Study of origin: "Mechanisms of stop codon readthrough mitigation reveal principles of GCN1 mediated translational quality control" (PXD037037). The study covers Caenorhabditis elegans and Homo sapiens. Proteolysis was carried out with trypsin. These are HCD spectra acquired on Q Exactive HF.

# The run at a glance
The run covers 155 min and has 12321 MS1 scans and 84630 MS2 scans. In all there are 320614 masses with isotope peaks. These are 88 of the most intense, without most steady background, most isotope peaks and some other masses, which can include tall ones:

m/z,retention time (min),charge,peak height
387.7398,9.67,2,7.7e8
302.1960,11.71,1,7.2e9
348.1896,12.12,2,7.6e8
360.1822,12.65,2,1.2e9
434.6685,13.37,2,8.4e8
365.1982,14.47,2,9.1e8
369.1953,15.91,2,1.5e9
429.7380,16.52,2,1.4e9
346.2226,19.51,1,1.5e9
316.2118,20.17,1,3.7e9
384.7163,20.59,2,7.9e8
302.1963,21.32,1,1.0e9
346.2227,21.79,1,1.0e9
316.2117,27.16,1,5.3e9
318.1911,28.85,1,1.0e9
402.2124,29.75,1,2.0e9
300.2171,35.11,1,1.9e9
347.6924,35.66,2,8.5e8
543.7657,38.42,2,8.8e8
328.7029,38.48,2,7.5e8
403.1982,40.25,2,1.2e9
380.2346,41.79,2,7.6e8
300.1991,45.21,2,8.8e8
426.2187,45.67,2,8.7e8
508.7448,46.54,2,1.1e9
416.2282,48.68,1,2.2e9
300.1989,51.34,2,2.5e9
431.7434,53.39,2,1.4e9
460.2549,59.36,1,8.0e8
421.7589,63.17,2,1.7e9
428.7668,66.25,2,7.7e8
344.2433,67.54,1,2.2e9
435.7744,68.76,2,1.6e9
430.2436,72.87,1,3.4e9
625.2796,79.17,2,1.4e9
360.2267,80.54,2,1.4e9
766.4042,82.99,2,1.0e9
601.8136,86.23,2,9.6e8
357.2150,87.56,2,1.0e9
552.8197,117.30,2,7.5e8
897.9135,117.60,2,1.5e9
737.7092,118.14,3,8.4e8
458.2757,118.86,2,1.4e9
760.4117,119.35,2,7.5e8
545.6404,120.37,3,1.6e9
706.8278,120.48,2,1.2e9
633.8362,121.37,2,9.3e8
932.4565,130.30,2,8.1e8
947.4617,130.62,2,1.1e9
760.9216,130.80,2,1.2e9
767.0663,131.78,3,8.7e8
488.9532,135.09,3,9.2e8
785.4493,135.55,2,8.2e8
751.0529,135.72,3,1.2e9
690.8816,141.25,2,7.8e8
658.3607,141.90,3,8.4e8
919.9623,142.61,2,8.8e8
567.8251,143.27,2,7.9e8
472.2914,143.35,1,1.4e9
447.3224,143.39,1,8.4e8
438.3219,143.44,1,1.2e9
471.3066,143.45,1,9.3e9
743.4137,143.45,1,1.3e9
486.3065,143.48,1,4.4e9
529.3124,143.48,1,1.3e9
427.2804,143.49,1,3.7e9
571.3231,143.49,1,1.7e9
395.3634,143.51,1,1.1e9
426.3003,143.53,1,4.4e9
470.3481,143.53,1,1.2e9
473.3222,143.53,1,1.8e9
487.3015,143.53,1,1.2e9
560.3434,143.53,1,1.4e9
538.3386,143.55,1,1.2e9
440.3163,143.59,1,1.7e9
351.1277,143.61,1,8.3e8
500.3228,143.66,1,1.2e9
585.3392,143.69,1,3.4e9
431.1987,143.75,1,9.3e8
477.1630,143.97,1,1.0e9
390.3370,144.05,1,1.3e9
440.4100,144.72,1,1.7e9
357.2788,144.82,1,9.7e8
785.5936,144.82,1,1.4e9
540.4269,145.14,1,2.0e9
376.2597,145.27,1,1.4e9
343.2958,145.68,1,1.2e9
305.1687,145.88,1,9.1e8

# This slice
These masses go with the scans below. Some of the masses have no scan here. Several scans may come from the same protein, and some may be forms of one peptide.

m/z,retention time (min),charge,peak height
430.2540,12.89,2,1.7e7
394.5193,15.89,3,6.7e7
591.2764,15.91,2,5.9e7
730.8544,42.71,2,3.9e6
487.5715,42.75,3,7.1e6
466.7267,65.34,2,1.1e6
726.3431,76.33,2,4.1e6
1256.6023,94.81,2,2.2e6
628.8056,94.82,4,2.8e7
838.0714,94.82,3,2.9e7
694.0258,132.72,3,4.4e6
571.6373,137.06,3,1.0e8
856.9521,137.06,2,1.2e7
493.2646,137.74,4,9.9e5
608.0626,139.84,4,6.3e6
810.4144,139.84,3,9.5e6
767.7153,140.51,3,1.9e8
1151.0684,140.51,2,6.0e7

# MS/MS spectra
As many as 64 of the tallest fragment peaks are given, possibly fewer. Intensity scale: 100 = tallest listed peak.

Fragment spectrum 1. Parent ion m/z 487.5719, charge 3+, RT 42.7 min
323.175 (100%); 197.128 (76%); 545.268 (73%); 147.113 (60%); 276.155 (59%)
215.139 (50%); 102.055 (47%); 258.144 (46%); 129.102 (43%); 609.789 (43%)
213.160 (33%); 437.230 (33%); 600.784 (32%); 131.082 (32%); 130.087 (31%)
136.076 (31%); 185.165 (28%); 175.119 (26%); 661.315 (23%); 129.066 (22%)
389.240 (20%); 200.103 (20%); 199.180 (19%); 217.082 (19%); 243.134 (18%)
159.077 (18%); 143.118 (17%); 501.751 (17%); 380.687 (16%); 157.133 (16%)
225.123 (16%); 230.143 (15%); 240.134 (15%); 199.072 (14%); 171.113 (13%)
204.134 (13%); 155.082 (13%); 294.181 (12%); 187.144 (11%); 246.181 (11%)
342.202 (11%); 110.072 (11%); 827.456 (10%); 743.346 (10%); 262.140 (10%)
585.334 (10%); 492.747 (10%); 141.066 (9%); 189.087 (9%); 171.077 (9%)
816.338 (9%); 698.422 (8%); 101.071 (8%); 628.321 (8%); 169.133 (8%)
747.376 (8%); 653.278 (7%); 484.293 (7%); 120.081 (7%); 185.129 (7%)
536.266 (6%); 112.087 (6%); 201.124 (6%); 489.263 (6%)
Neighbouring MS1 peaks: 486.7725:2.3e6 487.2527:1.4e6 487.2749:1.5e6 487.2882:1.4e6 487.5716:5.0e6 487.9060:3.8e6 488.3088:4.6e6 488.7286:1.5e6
Peptide: ELESELDGEQRR
Estimated confidence: 0.99
Explained peaks:
175.119  y1
230.143  y3++
323.175  y5++
380.687  y6++
437.230  y7++
501.751  y8++
545.268  y9++
609.789  y10++
243.134  b2
628.321  y5-NH3
743.346  y6-NH3
492.747  y8-H2O++
536.266  y9-H2O++
600.784  y10-H2O++
225.123  b2-H2O
102.055  a1
215.139  a2
101.071  imm(Q)
112.087  imm(R-NH3)

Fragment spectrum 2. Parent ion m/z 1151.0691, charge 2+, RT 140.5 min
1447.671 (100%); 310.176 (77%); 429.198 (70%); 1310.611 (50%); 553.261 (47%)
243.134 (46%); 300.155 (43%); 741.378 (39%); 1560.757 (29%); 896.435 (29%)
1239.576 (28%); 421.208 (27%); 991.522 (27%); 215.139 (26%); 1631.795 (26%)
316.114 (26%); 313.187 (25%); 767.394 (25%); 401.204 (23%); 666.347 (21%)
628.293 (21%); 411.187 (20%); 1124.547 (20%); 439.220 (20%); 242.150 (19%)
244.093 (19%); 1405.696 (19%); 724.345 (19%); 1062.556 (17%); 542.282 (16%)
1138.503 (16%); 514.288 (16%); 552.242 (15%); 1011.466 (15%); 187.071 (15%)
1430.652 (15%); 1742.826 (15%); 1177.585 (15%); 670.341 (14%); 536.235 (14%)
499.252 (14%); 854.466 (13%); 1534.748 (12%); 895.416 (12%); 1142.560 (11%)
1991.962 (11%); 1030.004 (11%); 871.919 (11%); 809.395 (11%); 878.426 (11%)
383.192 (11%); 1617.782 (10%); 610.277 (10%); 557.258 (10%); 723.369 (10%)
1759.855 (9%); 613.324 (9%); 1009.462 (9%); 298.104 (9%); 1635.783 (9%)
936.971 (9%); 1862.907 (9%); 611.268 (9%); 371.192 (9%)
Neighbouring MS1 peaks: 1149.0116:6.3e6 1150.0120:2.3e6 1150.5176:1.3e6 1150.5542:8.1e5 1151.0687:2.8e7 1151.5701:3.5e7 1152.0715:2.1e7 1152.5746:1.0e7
Peptide: LEGEIQAIHADLDETLNEYK
Estimated confidence: 0.99
Explained peaks:
310.176  y2
439.220  y3
553.261  y4
666.347  y5
767.394  y6
896.435  y7
1011.466  y8
1124.547  y9
1239.576  y10
1310.611  y11
1447.671  y12
724.345  y12++
1560.757  y13
1631.795  y14
1759.855  y15
936.971  y16++
1030.004  y18++
243.134  b2
300.155  b3
429.198  b4
542.282  b5
670.341  b6
741.378  b7
854.466  b8
991.522  b9
1062.556  b10
1177.585  b11
1405.696  b13
1534.748  b14
1635.783  b15
1862.907  b17
1991.962  b18
421.208  y3-H2O
536.235  y4-NH3
878.426  y7-H2O
1430.652  y12-NH3
1742.826  y15-NH3
871.919  y15-NH3++
411.187  b4-H2O
723.369  b7-H2O
1617.782  b15-H2O
809.395  b15-H2O++
215.139  a2
401.204  a4
514.288  a5
1142.560  prec-NH3++
187.071  int. EG
242.150  int. IQ
244.093  int. NE
298.104  int. EGE-H2O
313.187  int. IQA
316.114  int. EGE
371.192  int. EIQ

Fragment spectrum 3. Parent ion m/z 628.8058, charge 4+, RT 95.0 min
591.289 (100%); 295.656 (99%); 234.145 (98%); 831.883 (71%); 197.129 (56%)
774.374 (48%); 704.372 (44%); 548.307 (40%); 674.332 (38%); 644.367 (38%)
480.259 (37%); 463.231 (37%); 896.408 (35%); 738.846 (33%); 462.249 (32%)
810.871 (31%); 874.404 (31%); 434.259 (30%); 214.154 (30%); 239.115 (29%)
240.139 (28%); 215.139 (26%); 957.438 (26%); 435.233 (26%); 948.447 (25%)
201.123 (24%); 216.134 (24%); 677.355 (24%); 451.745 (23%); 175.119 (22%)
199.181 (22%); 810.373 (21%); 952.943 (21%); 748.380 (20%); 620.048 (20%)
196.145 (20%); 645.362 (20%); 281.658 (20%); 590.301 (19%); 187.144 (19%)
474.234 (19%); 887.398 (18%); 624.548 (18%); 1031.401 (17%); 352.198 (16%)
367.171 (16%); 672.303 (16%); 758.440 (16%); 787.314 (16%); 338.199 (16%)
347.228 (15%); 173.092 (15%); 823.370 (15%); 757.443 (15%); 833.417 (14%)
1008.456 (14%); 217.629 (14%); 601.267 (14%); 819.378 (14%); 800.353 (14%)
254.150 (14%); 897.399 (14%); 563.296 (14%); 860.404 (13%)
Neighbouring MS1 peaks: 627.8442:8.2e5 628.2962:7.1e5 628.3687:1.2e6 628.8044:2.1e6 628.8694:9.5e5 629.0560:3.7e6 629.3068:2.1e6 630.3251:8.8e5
Peptide: QLTHQLEDAEERADQAENSLSK
Estimated confidence: 0.99
Explained peaks:
234.145  y2
347.228  y3
434.259  y4
548.307  y5
677.355  y6
748.380  y7
674.332  y12++
738.846  y13++
774.374  y14++
831.883  y15++
896.408  y16++
952.943  y17++
480.259  b4
216.134  y2-H2O
823.370  y15-NH3++
887.398  y16-H2O++
1008.456  y18-NH3++
462.249  b4-H2O
463.231  b4-NH3
590.301  b5-H2O
591.289  b5-NH3
295.656  b5-H2O++
704.372  b6-NH3
352.198  b6-H2O++
833.417  b7-NH3
948.447  b8-NH3
474.234  b8-H2O++
810.373  b14-NH3++
874.404  b15-NH3++
214.154  a2
624.548  prec-NH3++++
187.144  int. LT-CO
197.129  int. LT-H2O
201.123  int. SL
215.139  int. LT
239.115  int. TH
367.171  int. THQ
810.871  b14-NH3++ 13C

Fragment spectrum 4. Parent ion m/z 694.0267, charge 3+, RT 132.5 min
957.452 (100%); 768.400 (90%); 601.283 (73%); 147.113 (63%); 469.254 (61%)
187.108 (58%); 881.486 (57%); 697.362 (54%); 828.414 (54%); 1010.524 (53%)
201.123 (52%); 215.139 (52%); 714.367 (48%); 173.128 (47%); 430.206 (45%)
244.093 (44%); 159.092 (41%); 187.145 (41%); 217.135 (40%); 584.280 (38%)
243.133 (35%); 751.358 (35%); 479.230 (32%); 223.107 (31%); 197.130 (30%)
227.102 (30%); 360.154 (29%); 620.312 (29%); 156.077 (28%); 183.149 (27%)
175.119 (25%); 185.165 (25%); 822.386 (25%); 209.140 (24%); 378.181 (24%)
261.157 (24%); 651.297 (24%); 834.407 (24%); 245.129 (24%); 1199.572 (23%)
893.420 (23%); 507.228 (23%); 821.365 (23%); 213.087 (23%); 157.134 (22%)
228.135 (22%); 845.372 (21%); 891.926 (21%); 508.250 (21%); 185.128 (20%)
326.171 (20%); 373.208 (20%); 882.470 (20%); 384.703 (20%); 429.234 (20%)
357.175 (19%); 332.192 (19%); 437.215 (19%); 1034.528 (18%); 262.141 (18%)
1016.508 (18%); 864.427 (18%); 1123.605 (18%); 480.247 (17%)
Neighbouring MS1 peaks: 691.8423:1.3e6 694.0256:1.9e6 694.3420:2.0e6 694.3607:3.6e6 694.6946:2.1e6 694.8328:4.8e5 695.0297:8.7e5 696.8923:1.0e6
Peptide: K(+58.01)LEGDINELEIALDHANK
Estimated confidence: 0.75
Explained peaks:
147.113  y1
261.157  y2
332.192  y3
469.254  y4
584.280  y5
697.362  y6
768.400  y7
384.703  y7++
881.486  y8
1010.524  y9
1123.605  y10
429.234  b3
601.283  b5
714.367  b6
828.414  b7
957.452  b8
479.230  b8++
1199.572  b10
357.175  int. INE
437.215  int. ALDH

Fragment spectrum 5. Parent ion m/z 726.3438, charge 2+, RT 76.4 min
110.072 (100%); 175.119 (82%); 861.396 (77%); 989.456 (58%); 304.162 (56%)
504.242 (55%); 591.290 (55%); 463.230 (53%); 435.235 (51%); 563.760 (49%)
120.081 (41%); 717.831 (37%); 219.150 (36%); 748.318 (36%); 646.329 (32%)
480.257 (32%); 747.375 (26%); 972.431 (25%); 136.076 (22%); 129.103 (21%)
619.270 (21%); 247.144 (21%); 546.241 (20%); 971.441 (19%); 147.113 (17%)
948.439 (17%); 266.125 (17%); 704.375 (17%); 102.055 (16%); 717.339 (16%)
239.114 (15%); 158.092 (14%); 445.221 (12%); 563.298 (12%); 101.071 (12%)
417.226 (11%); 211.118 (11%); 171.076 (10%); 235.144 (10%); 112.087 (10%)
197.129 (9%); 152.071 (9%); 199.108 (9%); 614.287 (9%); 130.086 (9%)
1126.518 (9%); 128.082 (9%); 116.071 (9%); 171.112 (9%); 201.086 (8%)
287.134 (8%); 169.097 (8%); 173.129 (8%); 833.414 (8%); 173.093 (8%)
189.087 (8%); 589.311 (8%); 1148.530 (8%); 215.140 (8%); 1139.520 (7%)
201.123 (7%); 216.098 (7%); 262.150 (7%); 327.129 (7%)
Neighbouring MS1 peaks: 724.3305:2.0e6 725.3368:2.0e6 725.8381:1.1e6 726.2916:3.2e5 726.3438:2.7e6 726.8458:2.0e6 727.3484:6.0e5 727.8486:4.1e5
Peptide: (-17.03)-QLTHQLEDAEER
Estimated confidence: 0.99
Explained peaks:
175.119  y1
304.162  y2
504.242  y4
619.270  y5
748.318  y6
861.396  y7
989.456  y8
1126.518  y9
563.760  y9++
614.287  y10++
463.230  b4
591.290  b5
704.375  b6
833.414  b7
948.439  b8
1148.530  b10
158.092  y1-NH3
287.134  y2-NH3
971.441  y8-H2O
972.431  y8-NH3
445.221  b4-H2O
197.129  a2
435.235  a4
563.298  a5
717.339  prec-H2O++
717.831  prec-NH3++
173.093  int. AE-CO
201.086  int. AE
211.118  int. TH-CO
215.140  int. LT
239.114  int. TH
266.125  int. HQ
480.257  int. LTHQ
101.071  imm(Q)
102.055  imm(E)
110.072  imm(H)
112.087  imm(R-NH3)

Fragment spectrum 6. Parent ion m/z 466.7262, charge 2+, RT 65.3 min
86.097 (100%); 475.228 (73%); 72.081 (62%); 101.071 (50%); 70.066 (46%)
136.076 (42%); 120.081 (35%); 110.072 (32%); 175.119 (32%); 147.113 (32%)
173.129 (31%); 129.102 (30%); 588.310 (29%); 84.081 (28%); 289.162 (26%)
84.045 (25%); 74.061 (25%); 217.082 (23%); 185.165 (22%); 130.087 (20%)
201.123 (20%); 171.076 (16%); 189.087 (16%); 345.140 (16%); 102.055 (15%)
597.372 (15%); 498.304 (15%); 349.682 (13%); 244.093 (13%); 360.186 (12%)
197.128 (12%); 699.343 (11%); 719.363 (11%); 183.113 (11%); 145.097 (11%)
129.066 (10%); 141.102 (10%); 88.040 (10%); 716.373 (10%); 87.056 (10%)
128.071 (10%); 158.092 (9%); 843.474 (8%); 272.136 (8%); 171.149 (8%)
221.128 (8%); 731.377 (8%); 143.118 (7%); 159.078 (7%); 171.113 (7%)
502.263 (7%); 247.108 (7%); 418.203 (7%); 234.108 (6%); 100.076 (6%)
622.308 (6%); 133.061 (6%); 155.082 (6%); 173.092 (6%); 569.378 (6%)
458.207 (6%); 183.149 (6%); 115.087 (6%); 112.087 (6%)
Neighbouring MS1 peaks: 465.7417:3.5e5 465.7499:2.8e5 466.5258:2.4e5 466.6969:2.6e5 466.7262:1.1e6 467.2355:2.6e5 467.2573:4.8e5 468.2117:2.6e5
Peptide: TDQLGEGGR
Estimated confidence: 0.99
Explained peaks:
175.119  y1
289.162  y3
418.203  y4
475.228  y5
588.310  y6
716.373  y7
217.082  b2
345.140  b3
158.092  y1-NH3
272.136  y3-NH3
699.343  y7-NH3
349.682  y7-H2O++
74.061  a1
189.087  a2
244.093  int. GEG
84.045  imm(E-H2O)
86.097  imm(L/I)
88.040  imm(D)
101.071  imm(Q)
102.055  imm(E)
112.087  imm(R-NH3)

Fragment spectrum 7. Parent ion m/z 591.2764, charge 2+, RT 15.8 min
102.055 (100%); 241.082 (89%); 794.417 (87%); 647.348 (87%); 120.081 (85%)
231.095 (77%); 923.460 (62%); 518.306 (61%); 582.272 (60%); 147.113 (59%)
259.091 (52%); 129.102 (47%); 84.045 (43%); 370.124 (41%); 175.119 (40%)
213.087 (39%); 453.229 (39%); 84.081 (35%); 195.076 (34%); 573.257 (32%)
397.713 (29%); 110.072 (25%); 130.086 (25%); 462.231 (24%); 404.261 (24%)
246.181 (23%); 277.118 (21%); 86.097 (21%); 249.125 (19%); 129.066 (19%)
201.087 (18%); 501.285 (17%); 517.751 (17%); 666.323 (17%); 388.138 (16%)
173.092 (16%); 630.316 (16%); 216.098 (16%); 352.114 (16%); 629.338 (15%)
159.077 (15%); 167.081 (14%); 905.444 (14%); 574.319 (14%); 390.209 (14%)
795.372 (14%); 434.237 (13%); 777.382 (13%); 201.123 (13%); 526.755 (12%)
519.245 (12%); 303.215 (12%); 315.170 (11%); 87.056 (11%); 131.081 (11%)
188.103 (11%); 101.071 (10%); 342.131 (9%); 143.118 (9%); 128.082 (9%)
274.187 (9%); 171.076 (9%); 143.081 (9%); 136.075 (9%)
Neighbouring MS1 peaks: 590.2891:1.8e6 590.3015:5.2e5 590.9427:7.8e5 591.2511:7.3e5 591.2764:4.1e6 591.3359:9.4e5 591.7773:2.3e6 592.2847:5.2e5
Peptide: EEEFENTRK
Estimated confidence: 0.99
Explained peaks:
147.113  y1
303.215  y2
404.261  y3
518.306  y4
647.348  y5
794.417  y6
397.713  y6++
923.460  y7
462.231  y7++
526.755  y8++
259.091  b2
388.138  b3
129.102  y1-H2O
130.086  y1-NH3
629.338  y5-H2O
630.316  y5-NH3
315.170  y5-H2O++
905.444  y7-H2O
453.229  y7-H2O++
517.751  y8-H2O++
241.082  b2-H2O
370.124  b3-H2O
102.055  a1
231.095  a2
582.272  prec-H2O++
188.103  int. NT-CO
216.098  int. NT
249.125  int. EF-CO
277.118  int. EF
84.045  imm(E-H2O)
84.081  imm(K-NH3)
87.056  imm(N)
120.081  imm(F)

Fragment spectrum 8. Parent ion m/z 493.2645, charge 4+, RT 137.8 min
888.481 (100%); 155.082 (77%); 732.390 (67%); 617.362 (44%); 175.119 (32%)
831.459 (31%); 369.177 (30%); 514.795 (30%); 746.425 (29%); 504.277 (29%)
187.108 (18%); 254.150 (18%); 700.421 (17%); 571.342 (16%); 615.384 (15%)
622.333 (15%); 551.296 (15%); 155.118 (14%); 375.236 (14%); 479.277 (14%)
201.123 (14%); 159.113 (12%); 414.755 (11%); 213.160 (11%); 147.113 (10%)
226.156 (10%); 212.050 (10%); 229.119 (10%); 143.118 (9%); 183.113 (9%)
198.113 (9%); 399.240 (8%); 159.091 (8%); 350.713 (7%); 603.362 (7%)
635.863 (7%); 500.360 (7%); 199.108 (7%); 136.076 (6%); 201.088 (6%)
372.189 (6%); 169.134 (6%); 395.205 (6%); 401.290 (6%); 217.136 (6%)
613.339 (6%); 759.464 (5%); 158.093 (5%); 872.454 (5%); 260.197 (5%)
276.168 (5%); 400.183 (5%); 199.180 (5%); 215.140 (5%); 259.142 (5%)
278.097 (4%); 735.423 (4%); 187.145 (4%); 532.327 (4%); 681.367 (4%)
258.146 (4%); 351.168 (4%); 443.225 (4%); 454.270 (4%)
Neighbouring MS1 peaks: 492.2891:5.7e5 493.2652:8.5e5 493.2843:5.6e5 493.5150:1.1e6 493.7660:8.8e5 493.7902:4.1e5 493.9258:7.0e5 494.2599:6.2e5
Peptide: AK(+58.01)NAQEELAEVVEGLRR
Estimated confidence: 0.35
Explained peaks:
175.119  y1
414.755  y7++
479.277  y8++
514.795  y9++
571.342  y10++
635.863  y11++
258.146  b2
372.189  b3
443.225  b4
158.093  y1-NH3
613.339  y5-NH3

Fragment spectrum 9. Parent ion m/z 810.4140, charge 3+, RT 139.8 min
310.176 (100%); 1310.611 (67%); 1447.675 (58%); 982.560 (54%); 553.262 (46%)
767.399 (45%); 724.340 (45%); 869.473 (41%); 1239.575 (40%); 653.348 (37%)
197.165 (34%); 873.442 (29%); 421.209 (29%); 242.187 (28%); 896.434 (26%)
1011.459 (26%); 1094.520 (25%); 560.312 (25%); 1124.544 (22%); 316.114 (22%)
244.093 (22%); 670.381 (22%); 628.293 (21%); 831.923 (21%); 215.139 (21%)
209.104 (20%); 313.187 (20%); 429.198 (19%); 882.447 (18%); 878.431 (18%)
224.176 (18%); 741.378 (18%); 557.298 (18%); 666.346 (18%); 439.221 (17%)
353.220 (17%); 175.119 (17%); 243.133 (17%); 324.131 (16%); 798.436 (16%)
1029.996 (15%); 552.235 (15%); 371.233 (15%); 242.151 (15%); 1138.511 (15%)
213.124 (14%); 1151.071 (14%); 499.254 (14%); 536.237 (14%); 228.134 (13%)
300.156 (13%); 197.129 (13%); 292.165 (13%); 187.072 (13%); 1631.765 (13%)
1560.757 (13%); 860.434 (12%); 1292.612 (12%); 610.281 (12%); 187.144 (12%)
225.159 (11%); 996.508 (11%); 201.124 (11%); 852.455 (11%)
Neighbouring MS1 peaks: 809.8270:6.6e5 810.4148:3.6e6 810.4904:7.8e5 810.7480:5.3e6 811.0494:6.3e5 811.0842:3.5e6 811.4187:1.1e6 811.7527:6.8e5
Against scan 2, this peptide measures about 128.10 Da heavier. The peaks in common include that scan's y8, y9, y10, y11, y12, y12++, y13 and y18++. Moved by the same mass: that scan's b2 to 371.233 (b3 here), b4 to 557.298 (b5 here), b5 to 670.381 (b6 here), b6 to 798.436 (b7 here), b7 to 869.473 (b8 here).
Peptide: KLEGEIQAIHADLDETLNEYK
Estimated confidence: 0.99
Explained peaks:
310.176  y2
439.221  y3
553.262  y4
666.346  y5
767.399  y6
896.434  y7
1011.459  y8
1124.544  y9
1239.575  y10
1310.611  y11
1447.675  y12
724.340  y12++
1560.757  y13
1029.996  y18++
1094.520  y19++
1151.071  y20++
242.187  b2
371.233  b3
557.298  b5
670.381  b6
798.436  b7
869.473  b8
982.560  b9
560.312  b10++
653.348  b12++
831.923  b15++
882.447  b16++
292.165  y2-H2O
421.209  y3-H2O
536.237  y4-NH3
878.431  y7-H2O
1292.612  y11-H2O
224.176  b2-H2O
225.159  b2-NH3
353.220  b3-H2O
852.455  b8-NH3
873.442  b16-H2O++
187.072  int. EG
187.144  int. TL-CO
197.129  int. TL-H2O
209.104  int. HA
215.139  int. TL
228.134  int. LN
242.151  int. IQ
243.133  int. LE
244.093  int. NE
300.156  int. LEG
313.187  int. IQA
316.114  int. EGE
324.131  int. HAD
429.198  int. LEGE

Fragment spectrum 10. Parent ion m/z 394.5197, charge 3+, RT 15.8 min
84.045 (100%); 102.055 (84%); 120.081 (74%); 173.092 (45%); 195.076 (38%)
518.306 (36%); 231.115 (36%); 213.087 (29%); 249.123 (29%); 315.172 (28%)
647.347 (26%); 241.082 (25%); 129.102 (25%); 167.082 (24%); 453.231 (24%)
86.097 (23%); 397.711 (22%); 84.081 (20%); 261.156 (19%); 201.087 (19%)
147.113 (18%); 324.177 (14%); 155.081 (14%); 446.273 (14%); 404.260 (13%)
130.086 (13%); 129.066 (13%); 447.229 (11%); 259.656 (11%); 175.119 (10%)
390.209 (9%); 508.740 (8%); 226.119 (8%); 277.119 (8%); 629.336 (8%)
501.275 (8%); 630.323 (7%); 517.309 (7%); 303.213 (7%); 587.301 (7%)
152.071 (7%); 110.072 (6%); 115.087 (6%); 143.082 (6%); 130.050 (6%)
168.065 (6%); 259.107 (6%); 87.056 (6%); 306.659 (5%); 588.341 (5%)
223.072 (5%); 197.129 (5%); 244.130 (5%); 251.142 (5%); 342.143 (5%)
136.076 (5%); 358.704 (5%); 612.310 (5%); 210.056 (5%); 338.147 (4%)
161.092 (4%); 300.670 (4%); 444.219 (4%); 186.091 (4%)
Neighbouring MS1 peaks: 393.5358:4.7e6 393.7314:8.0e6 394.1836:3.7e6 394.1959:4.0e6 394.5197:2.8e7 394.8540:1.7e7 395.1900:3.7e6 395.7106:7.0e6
Same neutral mass as scan 7, in a different charge state and at about the same time. Shared peaks include scan 7's y1, y2, y3, y4, y5 and y6++.
Peptide: EEEFENTRK
Estimated confidence: 0.99
Explained peaks:
147.113  y1
303.213  y2
404.260  y3
518.306  y4
259.656  y4++
647.347  y5
324.177  y5++
397.711  y6++
129.102  y1-H2O
130.086  y1-NH3
501.275  y4-NH3
251.142  y4-NH3++
629.336  y5-H2O
630.323  y5-NH3
315.172  y5-H2O++
453.231  y7-H2O++
241.082  b2-H2O
102.055  a1
249.123  int. EF-CO
259.107  int. EF-H2O
277.119  int. EF
84.045  imm(E-H2O)
84.081  imm(K-NH3)
87.056  imm(N)
120.081  imm(F)

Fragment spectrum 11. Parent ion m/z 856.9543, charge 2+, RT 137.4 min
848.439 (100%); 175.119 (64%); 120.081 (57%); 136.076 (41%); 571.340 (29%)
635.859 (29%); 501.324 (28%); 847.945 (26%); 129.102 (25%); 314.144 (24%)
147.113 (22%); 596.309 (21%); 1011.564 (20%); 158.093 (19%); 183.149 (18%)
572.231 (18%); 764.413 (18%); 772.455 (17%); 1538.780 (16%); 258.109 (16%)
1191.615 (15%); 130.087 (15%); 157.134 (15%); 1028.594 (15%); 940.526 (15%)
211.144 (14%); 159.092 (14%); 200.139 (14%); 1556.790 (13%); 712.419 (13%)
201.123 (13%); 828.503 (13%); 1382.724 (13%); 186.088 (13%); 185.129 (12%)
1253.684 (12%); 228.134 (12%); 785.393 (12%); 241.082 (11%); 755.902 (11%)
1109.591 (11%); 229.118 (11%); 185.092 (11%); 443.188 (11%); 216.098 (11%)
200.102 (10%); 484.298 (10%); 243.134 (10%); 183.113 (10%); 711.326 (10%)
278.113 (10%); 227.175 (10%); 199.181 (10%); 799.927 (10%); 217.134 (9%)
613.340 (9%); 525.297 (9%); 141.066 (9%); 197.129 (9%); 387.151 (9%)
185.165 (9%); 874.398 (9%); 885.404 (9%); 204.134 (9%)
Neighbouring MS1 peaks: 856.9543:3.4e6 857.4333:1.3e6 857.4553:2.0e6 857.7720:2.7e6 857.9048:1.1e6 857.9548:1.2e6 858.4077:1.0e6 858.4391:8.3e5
Peptide: NAQEELAEVVEGLRR
Estimated confidence: 0.99
Explained peaks:
175.119  y1
501.324  y4
828.503  y7
1028.594  y9
571.340  y10++
635.859  y11++
764.413  y13++
799.927  y14++
186.088  b2
314.144  b3
443.188  b4
572.231  b5
885.404  b8
1538.780  b14
484.298  y4-NH3
613.340  y5-NH3
712.419  y6-NH3
940.526  y8-NH3
1011.564  y9-NH3
1253.684  y11-NH3
1382.724  y12-NH3
755.902  y13-NH3++
158.093  a2
847.945  prec-H2O++
848.439  prec-NH3++
157.134  int. LA-CO
185.129  int. LA
200.102  int. AQ
201.123  int. EV-CO
229.118  int. EV
243.134  int. EL
258.109  int. QE
387.151  int. QEE

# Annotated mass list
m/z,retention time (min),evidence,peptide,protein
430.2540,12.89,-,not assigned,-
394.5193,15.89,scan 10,EEEFENTRK,unc-54 (or a close relative)
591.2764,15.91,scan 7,EEEFENTRK,unc-54 (or a close relative)
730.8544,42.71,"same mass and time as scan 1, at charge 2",ELESELDGEQRR,unc-54
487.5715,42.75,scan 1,ELESELDGEQRR,unc-54
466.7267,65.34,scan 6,TDQLGEGGR,unc-54 (or a close relative)
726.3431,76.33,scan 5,(-17.03)-QLTHQLEDAEER,unc-54
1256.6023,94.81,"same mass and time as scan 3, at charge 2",QLTHQLEDAEERADQAENSLSK,unc-54
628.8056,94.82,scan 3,QLTHQLEDAEERADQAENSLSK,unc-54
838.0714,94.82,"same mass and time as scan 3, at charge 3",QLTHQLEDAEERADQAENSLSK,unc-54
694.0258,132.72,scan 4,K(+58.01)LEGDINELEIALDHANK (uncertain),"unc-54, if the peptide is right"
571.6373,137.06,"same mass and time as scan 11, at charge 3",NAQEELAEVVEGLRR,unc-54
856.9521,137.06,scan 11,NAQEELAEVVEGLRR,unc-54
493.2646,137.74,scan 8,AK(+58.01)NAQEELAEVVEGLRR (only a guess),"unc-54, if the peptide is right"
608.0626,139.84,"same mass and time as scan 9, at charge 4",KLEGEIQAIHADLDETLNEYK,unc-54
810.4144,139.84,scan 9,KLEGEIQAIHADLDETLNEYK,unc-54
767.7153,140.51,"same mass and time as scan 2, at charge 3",LEGEIQAIHADLDETLNEYK,unc-54
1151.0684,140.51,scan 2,LEGEIQAIHADLDETLNEYK,unc-54

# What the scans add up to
- Scans 1, 2, 3, 5, 6, 7, 9, 10 and 11: 8 peptides of Myosin-4 (unc-54, P02566). These scans cover residues 1495-1509, 1522-1530, 1589-1597, 1738-1758, 1830-1841 and 1907-1928 of its 1963 residues. 2 of the peptides could also come from a close relative. Scans 4 and 8 may belong here too.